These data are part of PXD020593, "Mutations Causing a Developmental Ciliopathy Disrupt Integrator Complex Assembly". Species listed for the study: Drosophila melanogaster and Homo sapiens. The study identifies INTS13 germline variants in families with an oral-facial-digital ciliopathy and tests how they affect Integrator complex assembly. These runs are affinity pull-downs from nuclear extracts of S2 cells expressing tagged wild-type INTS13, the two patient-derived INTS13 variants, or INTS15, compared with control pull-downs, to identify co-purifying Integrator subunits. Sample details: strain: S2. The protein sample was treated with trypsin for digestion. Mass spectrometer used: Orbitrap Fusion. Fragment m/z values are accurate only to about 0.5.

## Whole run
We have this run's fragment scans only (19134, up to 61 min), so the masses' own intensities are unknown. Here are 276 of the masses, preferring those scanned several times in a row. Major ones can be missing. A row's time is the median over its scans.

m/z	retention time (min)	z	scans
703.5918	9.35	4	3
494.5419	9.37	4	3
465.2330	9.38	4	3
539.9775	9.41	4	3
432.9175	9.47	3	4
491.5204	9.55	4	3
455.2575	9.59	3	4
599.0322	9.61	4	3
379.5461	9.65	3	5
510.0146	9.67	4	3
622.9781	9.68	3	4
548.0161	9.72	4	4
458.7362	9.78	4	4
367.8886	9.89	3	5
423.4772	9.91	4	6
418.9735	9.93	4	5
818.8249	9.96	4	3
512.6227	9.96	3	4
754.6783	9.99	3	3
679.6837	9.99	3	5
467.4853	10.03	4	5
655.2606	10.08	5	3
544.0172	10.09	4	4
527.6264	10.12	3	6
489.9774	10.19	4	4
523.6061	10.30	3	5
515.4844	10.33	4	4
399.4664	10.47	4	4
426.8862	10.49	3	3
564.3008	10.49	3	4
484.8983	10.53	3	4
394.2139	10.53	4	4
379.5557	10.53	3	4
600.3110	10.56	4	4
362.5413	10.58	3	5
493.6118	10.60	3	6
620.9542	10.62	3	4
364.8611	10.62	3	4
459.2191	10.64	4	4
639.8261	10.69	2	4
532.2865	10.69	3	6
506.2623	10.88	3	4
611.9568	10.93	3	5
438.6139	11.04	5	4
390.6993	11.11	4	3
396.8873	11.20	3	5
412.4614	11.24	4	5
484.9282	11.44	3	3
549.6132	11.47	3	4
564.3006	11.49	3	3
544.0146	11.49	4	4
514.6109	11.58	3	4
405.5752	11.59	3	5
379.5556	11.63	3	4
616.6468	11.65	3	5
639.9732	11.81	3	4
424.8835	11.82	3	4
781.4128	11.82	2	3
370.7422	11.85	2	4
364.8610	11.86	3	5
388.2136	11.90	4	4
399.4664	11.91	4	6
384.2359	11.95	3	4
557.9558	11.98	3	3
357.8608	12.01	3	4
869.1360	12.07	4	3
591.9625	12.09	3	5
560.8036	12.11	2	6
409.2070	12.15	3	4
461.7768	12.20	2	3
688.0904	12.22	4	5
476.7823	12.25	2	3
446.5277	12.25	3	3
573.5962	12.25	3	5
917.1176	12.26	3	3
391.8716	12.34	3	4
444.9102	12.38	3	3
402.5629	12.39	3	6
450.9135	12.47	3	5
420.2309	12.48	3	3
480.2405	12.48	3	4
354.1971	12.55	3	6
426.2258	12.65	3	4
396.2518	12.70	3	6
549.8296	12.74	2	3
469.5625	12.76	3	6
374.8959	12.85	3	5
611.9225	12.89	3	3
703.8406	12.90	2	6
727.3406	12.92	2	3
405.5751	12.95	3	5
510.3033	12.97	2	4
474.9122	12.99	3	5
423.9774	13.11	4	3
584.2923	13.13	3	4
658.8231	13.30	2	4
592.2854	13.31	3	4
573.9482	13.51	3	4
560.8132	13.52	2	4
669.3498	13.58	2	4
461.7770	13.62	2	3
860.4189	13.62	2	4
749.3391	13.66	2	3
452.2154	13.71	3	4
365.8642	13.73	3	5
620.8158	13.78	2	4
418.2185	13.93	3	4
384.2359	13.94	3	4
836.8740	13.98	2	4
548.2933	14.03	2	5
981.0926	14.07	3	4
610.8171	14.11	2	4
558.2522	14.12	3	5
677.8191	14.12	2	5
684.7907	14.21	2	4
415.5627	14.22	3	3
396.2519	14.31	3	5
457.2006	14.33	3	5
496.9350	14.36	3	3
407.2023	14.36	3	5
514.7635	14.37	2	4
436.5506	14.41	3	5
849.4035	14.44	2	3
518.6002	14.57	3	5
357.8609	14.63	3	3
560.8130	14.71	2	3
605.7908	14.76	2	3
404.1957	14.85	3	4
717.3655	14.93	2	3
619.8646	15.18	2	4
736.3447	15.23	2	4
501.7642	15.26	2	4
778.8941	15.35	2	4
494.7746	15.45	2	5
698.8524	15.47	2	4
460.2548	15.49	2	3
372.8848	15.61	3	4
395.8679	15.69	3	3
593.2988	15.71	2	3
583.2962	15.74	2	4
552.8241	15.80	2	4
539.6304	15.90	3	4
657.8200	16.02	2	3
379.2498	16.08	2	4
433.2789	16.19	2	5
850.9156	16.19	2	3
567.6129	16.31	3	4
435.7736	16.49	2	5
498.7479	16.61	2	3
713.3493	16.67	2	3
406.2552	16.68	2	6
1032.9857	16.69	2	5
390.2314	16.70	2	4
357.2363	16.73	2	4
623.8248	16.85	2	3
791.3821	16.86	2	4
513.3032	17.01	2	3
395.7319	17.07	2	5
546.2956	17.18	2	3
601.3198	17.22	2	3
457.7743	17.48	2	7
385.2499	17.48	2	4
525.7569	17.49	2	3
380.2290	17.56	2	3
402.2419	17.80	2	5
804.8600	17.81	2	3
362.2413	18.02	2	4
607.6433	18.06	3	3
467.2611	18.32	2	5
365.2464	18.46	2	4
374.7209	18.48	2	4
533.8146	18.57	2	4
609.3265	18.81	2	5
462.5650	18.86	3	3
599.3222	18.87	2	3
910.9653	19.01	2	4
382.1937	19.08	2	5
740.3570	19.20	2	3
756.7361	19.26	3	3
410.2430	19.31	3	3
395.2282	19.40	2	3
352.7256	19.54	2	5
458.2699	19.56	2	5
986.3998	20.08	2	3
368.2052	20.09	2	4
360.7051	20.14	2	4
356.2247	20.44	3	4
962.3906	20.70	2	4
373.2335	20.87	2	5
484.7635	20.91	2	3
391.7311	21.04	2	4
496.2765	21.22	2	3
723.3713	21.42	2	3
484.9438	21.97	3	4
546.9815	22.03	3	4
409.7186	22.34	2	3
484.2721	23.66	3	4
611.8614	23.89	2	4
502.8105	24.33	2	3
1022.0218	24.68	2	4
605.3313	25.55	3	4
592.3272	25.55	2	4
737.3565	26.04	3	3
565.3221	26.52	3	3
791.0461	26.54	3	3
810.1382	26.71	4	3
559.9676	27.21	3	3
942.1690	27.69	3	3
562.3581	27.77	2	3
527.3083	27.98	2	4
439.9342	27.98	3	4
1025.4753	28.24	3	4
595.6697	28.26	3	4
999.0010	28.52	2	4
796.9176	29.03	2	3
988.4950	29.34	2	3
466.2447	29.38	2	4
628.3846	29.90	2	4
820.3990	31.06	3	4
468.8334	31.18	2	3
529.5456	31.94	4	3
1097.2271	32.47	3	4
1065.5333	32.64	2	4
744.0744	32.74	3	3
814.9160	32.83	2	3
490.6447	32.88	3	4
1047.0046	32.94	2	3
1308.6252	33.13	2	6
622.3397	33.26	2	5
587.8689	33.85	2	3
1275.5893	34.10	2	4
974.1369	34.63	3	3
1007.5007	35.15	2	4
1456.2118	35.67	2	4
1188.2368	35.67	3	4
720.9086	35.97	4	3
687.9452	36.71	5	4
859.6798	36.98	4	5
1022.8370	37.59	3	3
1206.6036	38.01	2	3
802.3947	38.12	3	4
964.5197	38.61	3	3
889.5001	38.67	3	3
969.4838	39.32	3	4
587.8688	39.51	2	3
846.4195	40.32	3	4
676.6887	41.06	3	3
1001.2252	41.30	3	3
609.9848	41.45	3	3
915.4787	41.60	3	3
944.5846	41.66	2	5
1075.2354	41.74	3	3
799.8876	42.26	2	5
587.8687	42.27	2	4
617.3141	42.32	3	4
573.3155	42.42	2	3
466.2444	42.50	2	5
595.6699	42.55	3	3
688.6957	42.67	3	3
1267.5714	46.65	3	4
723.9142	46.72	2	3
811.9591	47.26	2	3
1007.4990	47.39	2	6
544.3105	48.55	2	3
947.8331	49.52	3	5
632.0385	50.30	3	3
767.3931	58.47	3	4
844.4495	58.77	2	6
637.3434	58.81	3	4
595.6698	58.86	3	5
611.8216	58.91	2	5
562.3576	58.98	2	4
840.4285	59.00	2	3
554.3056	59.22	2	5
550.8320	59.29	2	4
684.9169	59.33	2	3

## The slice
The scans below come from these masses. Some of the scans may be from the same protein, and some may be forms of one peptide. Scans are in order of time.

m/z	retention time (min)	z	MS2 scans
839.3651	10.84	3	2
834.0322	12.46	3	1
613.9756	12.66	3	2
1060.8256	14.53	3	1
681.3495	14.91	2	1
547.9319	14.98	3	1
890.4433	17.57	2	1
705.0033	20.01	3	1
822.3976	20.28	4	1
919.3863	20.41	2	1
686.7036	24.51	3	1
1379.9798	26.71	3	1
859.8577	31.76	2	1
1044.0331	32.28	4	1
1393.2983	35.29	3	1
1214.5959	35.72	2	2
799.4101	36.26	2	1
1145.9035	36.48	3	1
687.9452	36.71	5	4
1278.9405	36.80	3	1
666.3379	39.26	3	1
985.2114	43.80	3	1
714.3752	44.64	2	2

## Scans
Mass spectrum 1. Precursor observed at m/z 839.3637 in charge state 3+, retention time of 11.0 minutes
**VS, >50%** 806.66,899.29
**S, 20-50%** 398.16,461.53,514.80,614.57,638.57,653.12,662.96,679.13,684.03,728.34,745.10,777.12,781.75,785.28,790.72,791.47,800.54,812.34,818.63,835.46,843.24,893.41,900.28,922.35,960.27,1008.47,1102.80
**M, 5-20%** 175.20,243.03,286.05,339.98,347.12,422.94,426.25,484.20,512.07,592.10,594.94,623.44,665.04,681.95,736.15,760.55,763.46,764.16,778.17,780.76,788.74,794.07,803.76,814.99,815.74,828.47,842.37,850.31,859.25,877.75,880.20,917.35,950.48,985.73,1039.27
Likeliest peptide: SGPRPGGGAGGAMN(+0.98)STNM(+15.99)GGGGGGGGGGGPR
Posterior probability: 0.40
Alternatives: SGPRPGGGAGGAM(+15.99)NSTN(+0.98)MGGGGGGGGGGGPR, 0.25; SGPRPGGGAGGAM(+15.99)N(+0.98)STNMGGGGGGGGGGGPR, 0.20
Too few site-determining ions to place the modification firmly.
Source protein: Protein no-on-transient A (nonA, Q04047)
Fragment ions (first sequence): y1 175.20, b4 398.16, b11++ 426.25, y10 728.34, y11 785.28, y29+++ 791.47, y12 842.37, y13 899.29, y13 isotope 900.28, b12 922.35

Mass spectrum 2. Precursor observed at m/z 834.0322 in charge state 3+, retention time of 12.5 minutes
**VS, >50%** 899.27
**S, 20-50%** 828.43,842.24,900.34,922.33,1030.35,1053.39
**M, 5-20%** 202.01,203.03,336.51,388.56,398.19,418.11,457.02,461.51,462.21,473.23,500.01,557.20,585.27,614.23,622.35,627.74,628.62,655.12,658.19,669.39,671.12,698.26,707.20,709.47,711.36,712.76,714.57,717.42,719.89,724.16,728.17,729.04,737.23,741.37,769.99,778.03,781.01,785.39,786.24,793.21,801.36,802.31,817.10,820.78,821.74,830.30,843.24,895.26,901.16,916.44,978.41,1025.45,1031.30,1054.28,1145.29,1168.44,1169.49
Likeliest peptide: SGPRPGGGAGGAMN(+0.98)STNMGGGGGGGGGGGPR
Posterior probability: 0.60
Alternatives: SGPRPGGGAGGAMNSTN(+0.98)MGGGGGGGGGGGPR, 0.35
Too few site-determining ions to place the modification firmly.
Source protein: Protein no-on-transient A (nonA, Q04047)
Fragment ions (first sequence): b4 398.19, y7 557.20, y8 614.23, b15++ 628.62, y9 671.12, y18++ 724.16, y10 728.17, y10 isotope 729.04, b9 737.23, y11 785.39, y11 isotope 786.24, b18++ 801.36, b19-H2O++ 820.78, b19++ 830.30, y12 842.24, y12 isotope 843.24, y13 899.27, y13 isotope 900.34, b12 922.33, a13 1025.45, y14 1030.35, y14 isotope 1031.30, b13 1053.39, b13 isotope 1054.28, b14 1168.44

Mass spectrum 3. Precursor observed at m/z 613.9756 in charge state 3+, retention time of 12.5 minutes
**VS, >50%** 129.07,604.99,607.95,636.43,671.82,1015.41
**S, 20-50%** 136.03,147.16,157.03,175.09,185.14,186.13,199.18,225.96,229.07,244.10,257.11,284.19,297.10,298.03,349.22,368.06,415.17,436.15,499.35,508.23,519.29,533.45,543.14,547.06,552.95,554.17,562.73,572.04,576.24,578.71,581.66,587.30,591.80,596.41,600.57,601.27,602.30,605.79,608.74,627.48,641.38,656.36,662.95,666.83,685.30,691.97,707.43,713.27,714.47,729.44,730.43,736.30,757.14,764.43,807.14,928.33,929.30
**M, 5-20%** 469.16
Likeliest peptide: LAQNAAAGGASGGGTIQMHK
Posterior probability: 0.99
Source protein: 7SK snRNA methylphosphate capping enzyme bin3 (bin3, Q7K480)
Fragment ions: y1-H2O 129.07, y1 147.16, b2 185.14, y2 284.19, y3 415.17, y10-H2O++ 499.35, y10++ 508.23, b14-H2O++ 533.45, y4 543.14, y18+++ 552.95, y13-H2O++ 591.80, y13++ 601.27, prec-H2O+++ 607.95, y14-H2O++ 627.48, y14++ 636.43, y5 656.36, y15-H2O++ 662.95, y15++ 671.82, y16++ 707.43, b17++ 713.27, b9-H2O 736.30, y17++ 764.43, y9 928.33, y9 isotope 929.30, y10 1015.41

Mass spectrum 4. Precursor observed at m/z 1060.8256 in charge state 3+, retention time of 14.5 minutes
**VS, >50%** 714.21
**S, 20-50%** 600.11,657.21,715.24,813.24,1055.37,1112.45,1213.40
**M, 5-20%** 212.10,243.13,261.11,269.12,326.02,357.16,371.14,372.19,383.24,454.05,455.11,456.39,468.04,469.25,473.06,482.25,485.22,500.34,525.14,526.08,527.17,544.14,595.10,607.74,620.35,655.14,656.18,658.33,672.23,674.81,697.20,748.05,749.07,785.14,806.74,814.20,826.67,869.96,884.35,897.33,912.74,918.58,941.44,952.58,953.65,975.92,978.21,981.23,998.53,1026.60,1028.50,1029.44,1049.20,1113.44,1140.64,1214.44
Likeliest peptide: FGGPNAQNQNQNQNQNGGVTGGGGAVGGPNQNK
Posterior probability: 0.90
Source protein: Protein no-on-transient A (nonA, Q04047)
Fragment ions: y2 261.11, y3-H2O 371.14, b5-H2O 455.11, b5 473.06, y4-H2O 485.22, b6-NH3 527.17, b6 544.14, y5 600.11, b7-NH3 655.14, y6 657.21, y6 isotope 658.33, b7 672.23, y7-NH3 697.20, y7 714.21, y7 isotope 715.24, y8 813.24, y8 isotope 814.20, y9 884.35, b17-H2O++ or b9-NH3 897.33, y10 941.44, y11 998.53, b10 1028.50, y12 1055.37, y13 1112.45, y13 isotope 1113.44, y14 1213.40, y14 isotope 1214.44

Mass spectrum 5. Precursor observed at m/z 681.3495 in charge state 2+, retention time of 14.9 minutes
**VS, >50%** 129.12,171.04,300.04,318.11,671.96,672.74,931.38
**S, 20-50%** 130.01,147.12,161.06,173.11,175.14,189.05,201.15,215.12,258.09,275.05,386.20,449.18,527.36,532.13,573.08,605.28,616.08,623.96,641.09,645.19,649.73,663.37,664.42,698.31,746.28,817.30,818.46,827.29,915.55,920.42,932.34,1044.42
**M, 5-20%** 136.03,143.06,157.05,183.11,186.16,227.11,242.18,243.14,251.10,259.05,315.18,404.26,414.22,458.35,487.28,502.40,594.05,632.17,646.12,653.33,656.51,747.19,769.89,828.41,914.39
Likeliest peptide: STEINATLQEQK
Posterior probability: 0.99
Source protein: WW domain-containing adapter protein with coiled-coil homolog (wcy, Q9VX88)
Fragment ions: y1 147.12, a2 161.06, b2-H2O 171.04, b2 189.05, y2 275.05, b3-H2O 300.04, b3 318.11, y4 532.13, b6 616.08, y5 645.19, prec-H2O++ 671.96, y6 746.28, y6 isotope 747.19, y7 817.30, y7 isotope 818.46, y8-NH3 914.39, y8 931.38, y8 isotope 932.34, y9 1044.42

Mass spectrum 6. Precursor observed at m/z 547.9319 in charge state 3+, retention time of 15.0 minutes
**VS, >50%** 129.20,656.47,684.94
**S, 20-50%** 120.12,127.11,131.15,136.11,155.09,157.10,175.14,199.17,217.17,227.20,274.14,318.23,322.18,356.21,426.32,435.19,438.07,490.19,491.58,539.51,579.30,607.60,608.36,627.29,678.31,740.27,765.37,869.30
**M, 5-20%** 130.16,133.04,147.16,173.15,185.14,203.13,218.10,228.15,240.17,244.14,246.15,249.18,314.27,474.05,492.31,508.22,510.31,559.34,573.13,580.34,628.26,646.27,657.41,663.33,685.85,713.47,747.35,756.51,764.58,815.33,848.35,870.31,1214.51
Likeliest peptide: IC(+57.02)GPPSSQHVAGEFR
Posterior probability: 0.99
Source protein: LD24928p (CG5003, Q8MSW5)
Fragment ions: imm(F) 120.12, y1-H2O 157.10, y1 175.14, a2 246.15, b2 274.14, y2 322.18, y4 508.22, y5 579.30, y12++ 656.47, y6 678.31, y13++ 684.94, y7 815.33, y11 1214.51

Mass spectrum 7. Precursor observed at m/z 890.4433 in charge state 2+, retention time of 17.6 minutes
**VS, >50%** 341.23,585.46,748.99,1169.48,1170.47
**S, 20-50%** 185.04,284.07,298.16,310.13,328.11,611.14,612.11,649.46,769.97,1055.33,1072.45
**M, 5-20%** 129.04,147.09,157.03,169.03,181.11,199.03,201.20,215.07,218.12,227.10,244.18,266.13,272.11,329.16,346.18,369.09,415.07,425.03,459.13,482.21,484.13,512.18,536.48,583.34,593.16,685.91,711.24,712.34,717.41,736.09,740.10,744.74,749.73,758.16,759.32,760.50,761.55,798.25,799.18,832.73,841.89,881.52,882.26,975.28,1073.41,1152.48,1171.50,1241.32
Likeliest peptide: SPVPTEPPSEGQDLQAK
Posterior probability: 0.99
Source protein: LD24928p (CG5003, Q8MSW5)
Fragment ions: y1-H2O 129.04, y1 147.09, a2 157.03, b2 185.04, y2-NH3 201.20, y2 218.12, b3-H2O 266.13, b3 284.07, y3-H2O 328.11, y3 346.18, y4 459.13, b5 482.21, y11++ 585.46, b6-H2O 593.16, b6 611.14, y14++ 748.99, y7 759.32, y15++ 798.25, prec-H2O++ 881.52, y9 975.28, y10 1072.45, y10 isotope 1073.41, y11-NH3 1152.48, y11 1169.48

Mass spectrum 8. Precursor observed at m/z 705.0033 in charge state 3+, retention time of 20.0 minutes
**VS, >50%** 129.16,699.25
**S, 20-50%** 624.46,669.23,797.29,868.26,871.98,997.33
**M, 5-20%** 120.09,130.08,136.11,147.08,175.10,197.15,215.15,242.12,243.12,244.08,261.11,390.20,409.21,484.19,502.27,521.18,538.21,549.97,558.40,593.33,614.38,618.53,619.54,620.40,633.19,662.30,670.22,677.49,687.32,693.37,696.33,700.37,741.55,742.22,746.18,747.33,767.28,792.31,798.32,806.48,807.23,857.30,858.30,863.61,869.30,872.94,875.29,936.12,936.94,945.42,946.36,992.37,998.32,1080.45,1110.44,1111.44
Likeliest peptide: ELKMEEDKLEAQMEYAR
Posterior probability: 0.99
Source protein: Protein no-on-transient A (nonA, Q04047)
Fragment ions: imm(Y) 136.11, y1 175.10, a2 215.15, y3 409.21, b4-H2O 484.19, y4-NH3 521.18, y4 538.21, b9-H2O++ 549.97, b10-H2O++ 614.38, y15+++ 624.46, y16+++ 662.30, y5 669.23, y5 isotope 670.22, y11++ 677.49, prec-H2O+++ 699.25, y6 797.29, y6 isotope 798.32, y13++ 806.48, b7-H2O 857.30, y7 868.26, y7 isotope 869.30, y14++ 871.98, b7 875.29, y15++ 936.12, y16++ 992.37, y8 997.33, y8 isotope 998.32, y9 1110.44, y9 isotope 1111.44

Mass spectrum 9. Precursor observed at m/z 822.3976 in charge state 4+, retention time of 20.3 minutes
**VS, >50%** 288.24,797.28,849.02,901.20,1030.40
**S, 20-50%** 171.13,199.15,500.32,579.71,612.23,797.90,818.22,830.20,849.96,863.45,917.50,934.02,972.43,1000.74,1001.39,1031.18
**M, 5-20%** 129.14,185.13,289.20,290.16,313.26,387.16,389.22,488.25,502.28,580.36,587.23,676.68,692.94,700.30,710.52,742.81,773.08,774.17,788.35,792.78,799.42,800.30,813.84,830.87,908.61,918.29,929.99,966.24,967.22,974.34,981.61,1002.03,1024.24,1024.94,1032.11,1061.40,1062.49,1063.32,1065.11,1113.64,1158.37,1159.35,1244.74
Likeliest peptide: TPSSDVLVFDYTKHPSKPEPSGEC(+57.02)QPDLR
Posterior probability: 0.99
Source protein: Chromatin assembly factor 1 p55 subunit (Caf1-55, Q24572)
Fragment ions: a2 171.13, b2 199.15, y2 288.24, b5 488.25, y4 500.32, b6 587.23, y16+++ 612.23, y12++ 692.94, b7 700.30, b19+++ 710.52, y19+++ or b20+++ 742.81, y6 788.35, b8 799.42, prec-H2O++++ 818.22, y21+++ 830.20, y15++ 849.02, y22+++ 863.45, y23+++ 901.20, y16-H2O++ 908.61, y7 or y16++ 917.50, b25+++ 929.99, y24+++ 934.02, y25-H2O+++ 966.24, y25+++ or y17-H2O++ 972.43, y8 974.34, y17++ 981.61, b18++ 1000.74, y26+++ 1001.39, y27+++ 1030.40, b19++ 1065.11, b20++ or y19++ 1113.64, y21++ 1244.74

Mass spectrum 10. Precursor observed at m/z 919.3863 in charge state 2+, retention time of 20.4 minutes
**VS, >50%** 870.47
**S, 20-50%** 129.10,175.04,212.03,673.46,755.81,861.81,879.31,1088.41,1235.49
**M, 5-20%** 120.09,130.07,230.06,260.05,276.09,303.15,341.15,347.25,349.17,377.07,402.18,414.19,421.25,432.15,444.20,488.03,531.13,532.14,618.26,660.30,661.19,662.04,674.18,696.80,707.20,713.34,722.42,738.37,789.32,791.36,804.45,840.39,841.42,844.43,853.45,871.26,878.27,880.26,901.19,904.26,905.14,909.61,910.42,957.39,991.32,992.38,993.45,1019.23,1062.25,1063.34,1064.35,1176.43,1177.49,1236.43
Likeliest peptide: EC(+57.02)GPDNKC(+57.02)ESNLQMR
Posterior probability: 0.20
Alternatives: QDDIDSTETDDAPSAEK as its M+1 isotope, 0.10
The fragments do not clearly separate these candidates.
Source protein: Integrin alpha-3 (ITGA3, P26006, Homo sapiens), if the peptide is right
Fragment ions (first sequence): y1 175.04, b3 347.25, b4 444.20, a5 531.13, b6 673.46, prec-H2O++ 910.42, b10 1177.49

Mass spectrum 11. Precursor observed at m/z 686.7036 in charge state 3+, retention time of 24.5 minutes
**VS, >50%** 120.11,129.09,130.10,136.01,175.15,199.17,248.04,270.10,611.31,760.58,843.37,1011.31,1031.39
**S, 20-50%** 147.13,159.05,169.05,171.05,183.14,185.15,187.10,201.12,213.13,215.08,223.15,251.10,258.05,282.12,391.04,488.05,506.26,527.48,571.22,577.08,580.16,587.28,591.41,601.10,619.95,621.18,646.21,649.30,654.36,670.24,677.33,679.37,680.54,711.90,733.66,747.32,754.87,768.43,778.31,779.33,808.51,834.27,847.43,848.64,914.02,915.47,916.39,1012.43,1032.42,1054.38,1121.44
Likeliest peptide: none found

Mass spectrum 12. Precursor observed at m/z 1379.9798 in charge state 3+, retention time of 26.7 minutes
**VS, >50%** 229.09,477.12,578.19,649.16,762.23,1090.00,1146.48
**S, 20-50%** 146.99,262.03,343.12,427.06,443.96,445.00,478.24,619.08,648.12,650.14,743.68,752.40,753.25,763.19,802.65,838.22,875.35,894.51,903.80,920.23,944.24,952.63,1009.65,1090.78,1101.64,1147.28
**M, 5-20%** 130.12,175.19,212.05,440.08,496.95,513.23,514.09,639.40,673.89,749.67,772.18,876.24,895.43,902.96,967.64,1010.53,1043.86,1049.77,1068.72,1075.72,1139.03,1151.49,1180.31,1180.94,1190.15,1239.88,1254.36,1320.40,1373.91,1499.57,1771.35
Likeliest peptide: NNNTSKPSHTVDAHTAEVN(+0.98)C(+57.02)LSFNPYSEFILATGSADK
Posterior probability: 0.60
Alternatives: NNNTSKPSHTVDAHTAEVNC(+57.02)LSFNPYSEFILATGSADK as its M+1 isotope, 0.35
A deamidated peptide is hard to tell from a heavier isotope of the unmodified one.
Source protein: Chromatin assembly factor 1 p55 subunit (Caf1-55, Q24572)
Fragment ions (first sequence): y1 146.99, b2-NH3 212.05, b2 229.09, y2 262.03, b3 343.12, b4-NH3 427.06, b4 443.96, y5 477.12, y5 isotope 478.24, b5-H2O 513.23, b5-NH3 514.09, y6 578.19, b12++ 648.12, y7 649.16, y7 isotope 650.14, b19+++ 673.89, y14++ 749.67, b14++ 752.40, y8 762.23, y8 isotope 763.19, b15++ 802.65, b16++ 838.22, y9 875.35, y9 isotope 876.24, b17++ 902.96, b18++ 952.63, b26+++ 967.64, b19++ 1009.65, b20++ 1090.00, b21++ 1146.48, y11 1151.49, b11 1180.31, b22-H2O++ 1180.94, b22++ 1190.15, b23-H2O++ 1254.36, b24++ 1320.40, prec-H2O+++ 1373.91

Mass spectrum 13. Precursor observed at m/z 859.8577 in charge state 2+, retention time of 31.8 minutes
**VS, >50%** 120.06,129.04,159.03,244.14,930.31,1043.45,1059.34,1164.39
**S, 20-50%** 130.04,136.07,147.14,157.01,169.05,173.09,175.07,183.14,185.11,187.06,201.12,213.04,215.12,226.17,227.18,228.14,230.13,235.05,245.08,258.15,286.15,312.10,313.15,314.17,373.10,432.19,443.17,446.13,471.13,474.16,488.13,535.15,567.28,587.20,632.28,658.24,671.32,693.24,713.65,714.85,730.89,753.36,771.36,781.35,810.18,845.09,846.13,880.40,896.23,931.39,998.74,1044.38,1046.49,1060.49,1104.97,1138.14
Likeliest peptide: no reliable match

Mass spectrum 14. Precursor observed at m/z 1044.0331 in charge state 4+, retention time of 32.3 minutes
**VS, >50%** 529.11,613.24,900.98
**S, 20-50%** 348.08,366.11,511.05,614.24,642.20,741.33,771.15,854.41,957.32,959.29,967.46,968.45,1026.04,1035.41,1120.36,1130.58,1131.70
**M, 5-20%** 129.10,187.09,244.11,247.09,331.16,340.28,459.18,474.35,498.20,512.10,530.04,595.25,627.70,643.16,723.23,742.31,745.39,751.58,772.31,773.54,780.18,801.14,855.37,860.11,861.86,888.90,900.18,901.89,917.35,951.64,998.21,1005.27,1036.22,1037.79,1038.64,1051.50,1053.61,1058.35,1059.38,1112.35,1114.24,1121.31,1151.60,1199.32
Likeliest peptide: none found

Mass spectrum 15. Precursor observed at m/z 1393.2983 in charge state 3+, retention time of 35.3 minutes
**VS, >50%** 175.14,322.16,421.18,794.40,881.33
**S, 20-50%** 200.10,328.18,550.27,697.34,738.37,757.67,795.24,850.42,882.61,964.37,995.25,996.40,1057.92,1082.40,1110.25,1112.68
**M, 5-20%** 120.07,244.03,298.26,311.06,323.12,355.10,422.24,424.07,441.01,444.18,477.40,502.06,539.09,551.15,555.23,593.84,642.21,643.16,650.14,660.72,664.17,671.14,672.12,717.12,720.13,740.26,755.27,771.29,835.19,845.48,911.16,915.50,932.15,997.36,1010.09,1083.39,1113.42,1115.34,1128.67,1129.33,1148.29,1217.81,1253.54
Likeliest peptide: AQQLNSLLDQQEGFGGGGGGNNSTFDNFAGNSNSPFEVFR
Posterior probability: 0.90
Source protein: Protein no-on-transient A (nonA, Q04047)
Fragment ions: imm(F) 120.07, y1 175.14, b2 200.10, y2 322.16, b3 328.18, y3 421.18, y3 isotope 422.24, y4 550.27, y4 isotope 551.15, b5 555.23, b6 642.21, y5 697.34, b7-NH3 738.37, b7 755.27, y6 794.40, y6 isotope 795.24, b8-H2O 850.42, y7 881.33, y9 1082.40, y9 isotope 1083.39, b23++ 1115.34, y11 1253.54

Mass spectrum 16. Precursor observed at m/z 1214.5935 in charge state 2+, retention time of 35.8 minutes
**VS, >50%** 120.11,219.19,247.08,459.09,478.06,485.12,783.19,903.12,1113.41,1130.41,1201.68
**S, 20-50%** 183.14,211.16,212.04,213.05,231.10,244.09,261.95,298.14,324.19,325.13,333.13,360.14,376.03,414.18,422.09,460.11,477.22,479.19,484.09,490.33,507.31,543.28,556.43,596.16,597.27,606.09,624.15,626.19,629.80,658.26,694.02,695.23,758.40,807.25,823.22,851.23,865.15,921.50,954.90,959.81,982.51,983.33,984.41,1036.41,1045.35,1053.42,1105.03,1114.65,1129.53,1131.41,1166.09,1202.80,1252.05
Likeliest peptide: unassigned

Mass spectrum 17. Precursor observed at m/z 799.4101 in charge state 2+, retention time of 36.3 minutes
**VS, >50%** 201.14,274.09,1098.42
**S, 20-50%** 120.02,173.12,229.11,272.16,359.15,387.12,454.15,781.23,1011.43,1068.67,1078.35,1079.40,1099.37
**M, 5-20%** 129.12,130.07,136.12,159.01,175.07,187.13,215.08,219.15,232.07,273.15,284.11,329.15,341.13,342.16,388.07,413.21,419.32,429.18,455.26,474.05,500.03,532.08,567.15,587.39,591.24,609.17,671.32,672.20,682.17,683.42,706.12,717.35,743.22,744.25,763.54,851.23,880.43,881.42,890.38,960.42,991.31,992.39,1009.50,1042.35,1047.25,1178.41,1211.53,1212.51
Likeliest peptide: SADIISMVVDIYGSK
Posterior probability: 0.99
Source protein: Anaphase-promoting complex subunit 2 (mr, Q9W1E5)
Fragment ions: imm(Y) 136.12, b2 159.01, b3 274.09, a4 359.15, b4 387.12, b4 isotope 388.07, y4 454.15, y5 567.15, y6 682.17, y7 781.23, y8 880.43, y8 isotope 881.42, y9 1011.43, y10 1098.42, y10 isotope 1099.37, y11 1211.53, y11 isotope 1212.51

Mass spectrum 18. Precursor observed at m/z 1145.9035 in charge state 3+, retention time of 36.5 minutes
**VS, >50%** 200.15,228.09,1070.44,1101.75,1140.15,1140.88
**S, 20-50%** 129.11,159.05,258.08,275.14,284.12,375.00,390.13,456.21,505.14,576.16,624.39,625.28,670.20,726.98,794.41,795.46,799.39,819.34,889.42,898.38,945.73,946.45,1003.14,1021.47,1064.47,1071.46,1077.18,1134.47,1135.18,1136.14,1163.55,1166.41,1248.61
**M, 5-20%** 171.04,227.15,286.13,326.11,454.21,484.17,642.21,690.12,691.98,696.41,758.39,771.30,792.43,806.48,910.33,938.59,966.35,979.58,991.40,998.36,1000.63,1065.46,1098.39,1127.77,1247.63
Likeliest peptide: NIFTGHTAVVEDVAWHLLHESLFGSVADDQK
Posterior probability: 0.98
Source protein: Chromatin assembly factor 1 p55 subunit (Caf1-55, Q24572)
Fragment ions: y1-H2O 129.11, imm(W) 159.05, a2 200.15, b2 228.09, y2 275.14, b3 375.00, y3 390.13, y4 505.14, y5 576.16, b6 670.20, b7 771.30, y8 819.34, b16++ or y24+++ 889.42, y16++ 898.38, b17++ 946.45, y9 966.35, y17++ 991.40, y28+++ 1021.47, y29+++ 1070.44, y20++ 1134.47, prec-H2O+++ 1140.15, y11 1166.41, y22++ 1248.61

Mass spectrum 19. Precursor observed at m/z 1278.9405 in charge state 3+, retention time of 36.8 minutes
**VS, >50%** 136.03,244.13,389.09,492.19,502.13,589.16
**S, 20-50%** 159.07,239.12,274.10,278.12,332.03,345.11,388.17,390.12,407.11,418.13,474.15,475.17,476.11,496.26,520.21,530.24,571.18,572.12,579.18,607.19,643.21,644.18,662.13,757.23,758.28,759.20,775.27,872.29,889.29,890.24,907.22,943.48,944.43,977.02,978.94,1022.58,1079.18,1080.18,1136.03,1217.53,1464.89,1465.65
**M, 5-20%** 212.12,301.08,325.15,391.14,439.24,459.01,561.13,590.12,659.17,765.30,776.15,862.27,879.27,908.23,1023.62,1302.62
Likeliest peptide: EGYGLSWNPNLNGYLLSASDDHTIC(+57.02)LWDINATPK
Posterior probability: 0.99
Source protein: Chromatin assembly factor 1 p55 subunit (Caf1-55, Q24572)
Fragment ions: imm(Y) 136.03, imm(W) 159.07, y2 244.13, b3-H2O 332.03, y3 345.11, b4-H2O 389.09, b4-H2O isotope 390.12, b4 407.11, a5 492.19, b5-H2O 502.13, b5 520.21, y5 530.24, a6 579.18, b6-H2O 589.16, b6-H2O isotope 590.12, b6 607.19, y6 643.21, y7 758.28, y7 isotope 759.20, a7 765.30, b7-H2O 775.27, b7-H2O isotope 776.15, a8 879.27, b8-H2O 889.29, b8 907.22, b8 isotope 908.23, y16++ 943.48, y8 944.43, y26+++ 977.02, y17++ 978.94, y18++ 1022.58, y19++ 1079.18, y20++ 1136.03, y10 1217.53, y23++ 1302.62, y26++ 1464.89

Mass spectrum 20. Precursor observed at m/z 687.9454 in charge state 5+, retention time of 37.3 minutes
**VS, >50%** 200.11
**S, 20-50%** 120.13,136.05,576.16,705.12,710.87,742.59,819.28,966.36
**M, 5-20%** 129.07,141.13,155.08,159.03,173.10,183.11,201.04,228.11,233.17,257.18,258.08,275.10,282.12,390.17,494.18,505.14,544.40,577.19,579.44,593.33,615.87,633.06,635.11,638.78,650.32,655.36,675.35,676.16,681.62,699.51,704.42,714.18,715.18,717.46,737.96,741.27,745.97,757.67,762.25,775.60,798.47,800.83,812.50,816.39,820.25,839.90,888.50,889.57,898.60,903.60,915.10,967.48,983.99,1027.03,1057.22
The same neutral mass as scan 18, in a different charge state. Recurring here: that scan's b2, y2, y3, y4, y5, y8, y9 and y16++.
Likeliest peptide: NIFTGHTAVVEDVAWHLLHESLFGSVADDQK
Posterior probability: 0.90
Source protein: Chromatin assembly factor 1 p55 subunit (Caf1-55, Q24572)
Fragment ions: imm(F) 120.13, y1-H2O 129.07, imm(W) 159.03, a2 200.11, b2 228.11, y2-NH3 258.08, y2 275.10, y3 390.17, y4 505.14, y5 576.16, y5 isotope 577.19, y6 675.35, y6 isotope 676.16, y7 762.25, y8 819.28, y8 isotope 820.25, y16++ 898.60, y9 966.36, y9 isotope 967.48, y18++ 1027.03

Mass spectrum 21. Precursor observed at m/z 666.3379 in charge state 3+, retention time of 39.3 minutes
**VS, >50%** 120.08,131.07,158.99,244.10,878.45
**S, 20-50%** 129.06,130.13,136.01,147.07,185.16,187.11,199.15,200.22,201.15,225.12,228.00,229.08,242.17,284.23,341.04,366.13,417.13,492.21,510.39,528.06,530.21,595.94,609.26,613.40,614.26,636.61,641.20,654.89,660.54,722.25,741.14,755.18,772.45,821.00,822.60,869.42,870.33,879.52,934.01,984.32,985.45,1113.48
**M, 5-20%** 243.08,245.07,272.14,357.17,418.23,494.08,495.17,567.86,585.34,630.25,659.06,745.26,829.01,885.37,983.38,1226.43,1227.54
Likeliest peptide: LQDDWLLEDFLDHLPK
Posterior probability: 0.99
Source protein: E3 ubiquitin-protein ligase Fancl (Fancl, Q8T913)
Fragment ions: imm(F) 120.08, y1-H2O 129.06, y1 147.07, imm(W) 158.99, b2-NH3 225.12, b2 242.17, y2 244.10, y3 357.17, y5 609.26, y10++ 614.26, a5 630.25, b5-NH3 641.20, prec-H2O+++ 660.54, y6 722.25, y13++ or b13++ 821.00, y7 869.42, y14++ 878.45, y8 984.32, y9 1113.48

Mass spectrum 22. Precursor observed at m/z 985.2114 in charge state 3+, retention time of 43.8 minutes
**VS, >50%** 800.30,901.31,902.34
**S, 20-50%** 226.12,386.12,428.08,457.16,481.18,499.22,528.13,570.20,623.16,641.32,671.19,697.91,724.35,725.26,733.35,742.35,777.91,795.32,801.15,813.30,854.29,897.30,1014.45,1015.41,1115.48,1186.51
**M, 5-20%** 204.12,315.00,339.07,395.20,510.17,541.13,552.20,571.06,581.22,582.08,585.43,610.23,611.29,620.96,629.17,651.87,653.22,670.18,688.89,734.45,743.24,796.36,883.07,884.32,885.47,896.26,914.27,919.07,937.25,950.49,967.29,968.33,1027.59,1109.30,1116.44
Likeliest peptide: IATAAAAATATAIAAATAAAAAATLTPVESIAGK
Posterior probability: 0.90
Source protein: LD12755p (l(3)L1231, Q9VFH4)
Fragment ions: y2 204.12, b4-H2O 339.07, b5 428.08, y5-H2O 457.16, b6-H2O 481.18, b6 499.22, b7-H2O 552.20, b7 570.20, b7 isotope 571.06, y13++ 629.17, b8 641.32, b17-H2O++ 697.91, b9-H2O 724.35, b9-H2O isotope 725.26, b18-H2O++ 733.35, b9 or b18++ 742.35, b19++ 777.91, b10-H2O 795.32, b10-H2O isotope 796.36, y8 800.30, y8 isotope 801.15, b10 or b20++ 813.30, y9 901.31, y9 isotope 902.34, b11 914.27, y10 1014.45, y10 isotope 1015.41, y11 1115.48, y11 isotope 1116.44, y12 1186.51

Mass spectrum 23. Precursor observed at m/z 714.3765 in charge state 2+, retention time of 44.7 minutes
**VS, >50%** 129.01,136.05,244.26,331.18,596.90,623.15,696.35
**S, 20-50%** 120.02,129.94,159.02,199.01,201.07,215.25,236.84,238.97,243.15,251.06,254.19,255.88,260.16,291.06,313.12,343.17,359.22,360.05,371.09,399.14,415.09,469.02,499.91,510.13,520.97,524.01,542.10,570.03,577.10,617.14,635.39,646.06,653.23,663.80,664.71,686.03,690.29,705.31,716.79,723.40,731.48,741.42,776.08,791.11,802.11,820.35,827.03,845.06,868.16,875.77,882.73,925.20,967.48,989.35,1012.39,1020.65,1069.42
Likeliest peptide: no peptide assigned

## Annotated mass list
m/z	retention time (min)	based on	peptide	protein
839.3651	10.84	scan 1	SGPRPGGGAGGAMN(+0.98)STNM(+15.99)GGGGGGGGGGGPR (site uncertain)	nonA
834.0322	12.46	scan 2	SGPRPGGGAGGAMN(+0.98)STNMGGGGGGGGGGGPR (site uncertain)	nonA
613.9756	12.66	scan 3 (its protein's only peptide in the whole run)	LAQNAAAGGASGGGTIQMHK	bin3 (rests on one peptide)
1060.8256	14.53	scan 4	FGGPNAQNQNQNQNQNGGVTGGGGAVGGPNQNK	nonA
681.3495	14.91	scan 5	STEINATLQEQK	wcy
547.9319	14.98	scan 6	IC(+57.02)GPPSSQHVAGEFR	LD24928p (Q8MSW5)
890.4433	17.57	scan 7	SPVPTEPPSEGQDLQAK	LD24928p (Q8MSW5)
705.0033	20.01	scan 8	ELKMEEDKLEAQMEYAR	nonA
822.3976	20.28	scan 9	TPSSDVLVFDYTKHPSKPEPSGEC(+57.02)QPDLR	Caf1-55
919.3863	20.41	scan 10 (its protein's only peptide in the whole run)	EC(+57.02)GPDNKC(+57.02)ESNLQMR (only a guess)	ITGA3, if the peptide is right (rests on one peptide)
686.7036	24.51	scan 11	no label	-
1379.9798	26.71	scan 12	NNNTSKPSHTVDAHTAEVN(+0.98)C(+57.02)LSFNPYSEFILATGSADK (uncertain)	Caf1-55
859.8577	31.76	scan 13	no label	-
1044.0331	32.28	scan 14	no label	-
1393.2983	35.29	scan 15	AQQLNSLLDQQEGFGGGGGGNNSTFDNFAGNSNSPFEVFR	nonA
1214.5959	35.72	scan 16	no label	-
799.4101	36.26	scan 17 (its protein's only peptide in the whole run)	SADIISMVVDIYGSK	Anaphase-promoting complex subunit 2 (Q9W1E5) (rests on one peptide)
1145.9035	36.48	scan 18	NIFTGHTAVVEDVAWHLLHESLFGSVADDQK	Caf1-55
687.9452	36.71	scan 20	NIFTGHTAVVEDVAWHLLHESLFGSVADDQK	Caf1-55
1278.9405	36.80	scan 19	EGYGLSWNPNLNGYLLSASDDHTIC(+57.02)LWDINATPK	Caf1-55
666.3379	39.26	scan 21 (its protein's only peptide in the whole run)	LQDDWLLEDFLDHLPK	Fancl (rests on one peptide)
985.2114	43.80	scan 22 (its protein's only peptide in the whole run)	IATAAAAATATAIAAATAAAAAATLTPVESIAGK	LD12755p (Q9VFH4) (rests on one peptide)
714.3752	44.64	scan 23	no label	-

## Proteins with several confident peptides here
- Scans 1, 2, 4, 8 and 15: 4 peptides of Protein no-on-transient A (nonA, Q04047). These scans cover residues 53-85, 236-266, 517-533 and 607-646 of its 700 residues.
- Scans 6 and 7: 2 peptides of LD24928p (CG5003, Q8MSW5). These scans cover residues 140-154 and 378-394 of its 713 residues.
- Scans 9, 12, 18, 19 and 20: 4 peptides of Chromatin assembly factor 1 p55 subunit (Caf1-55, Q24572). These scans cover residues 148-176, 183-216, 225-255 and 263-300 of its 430 residues.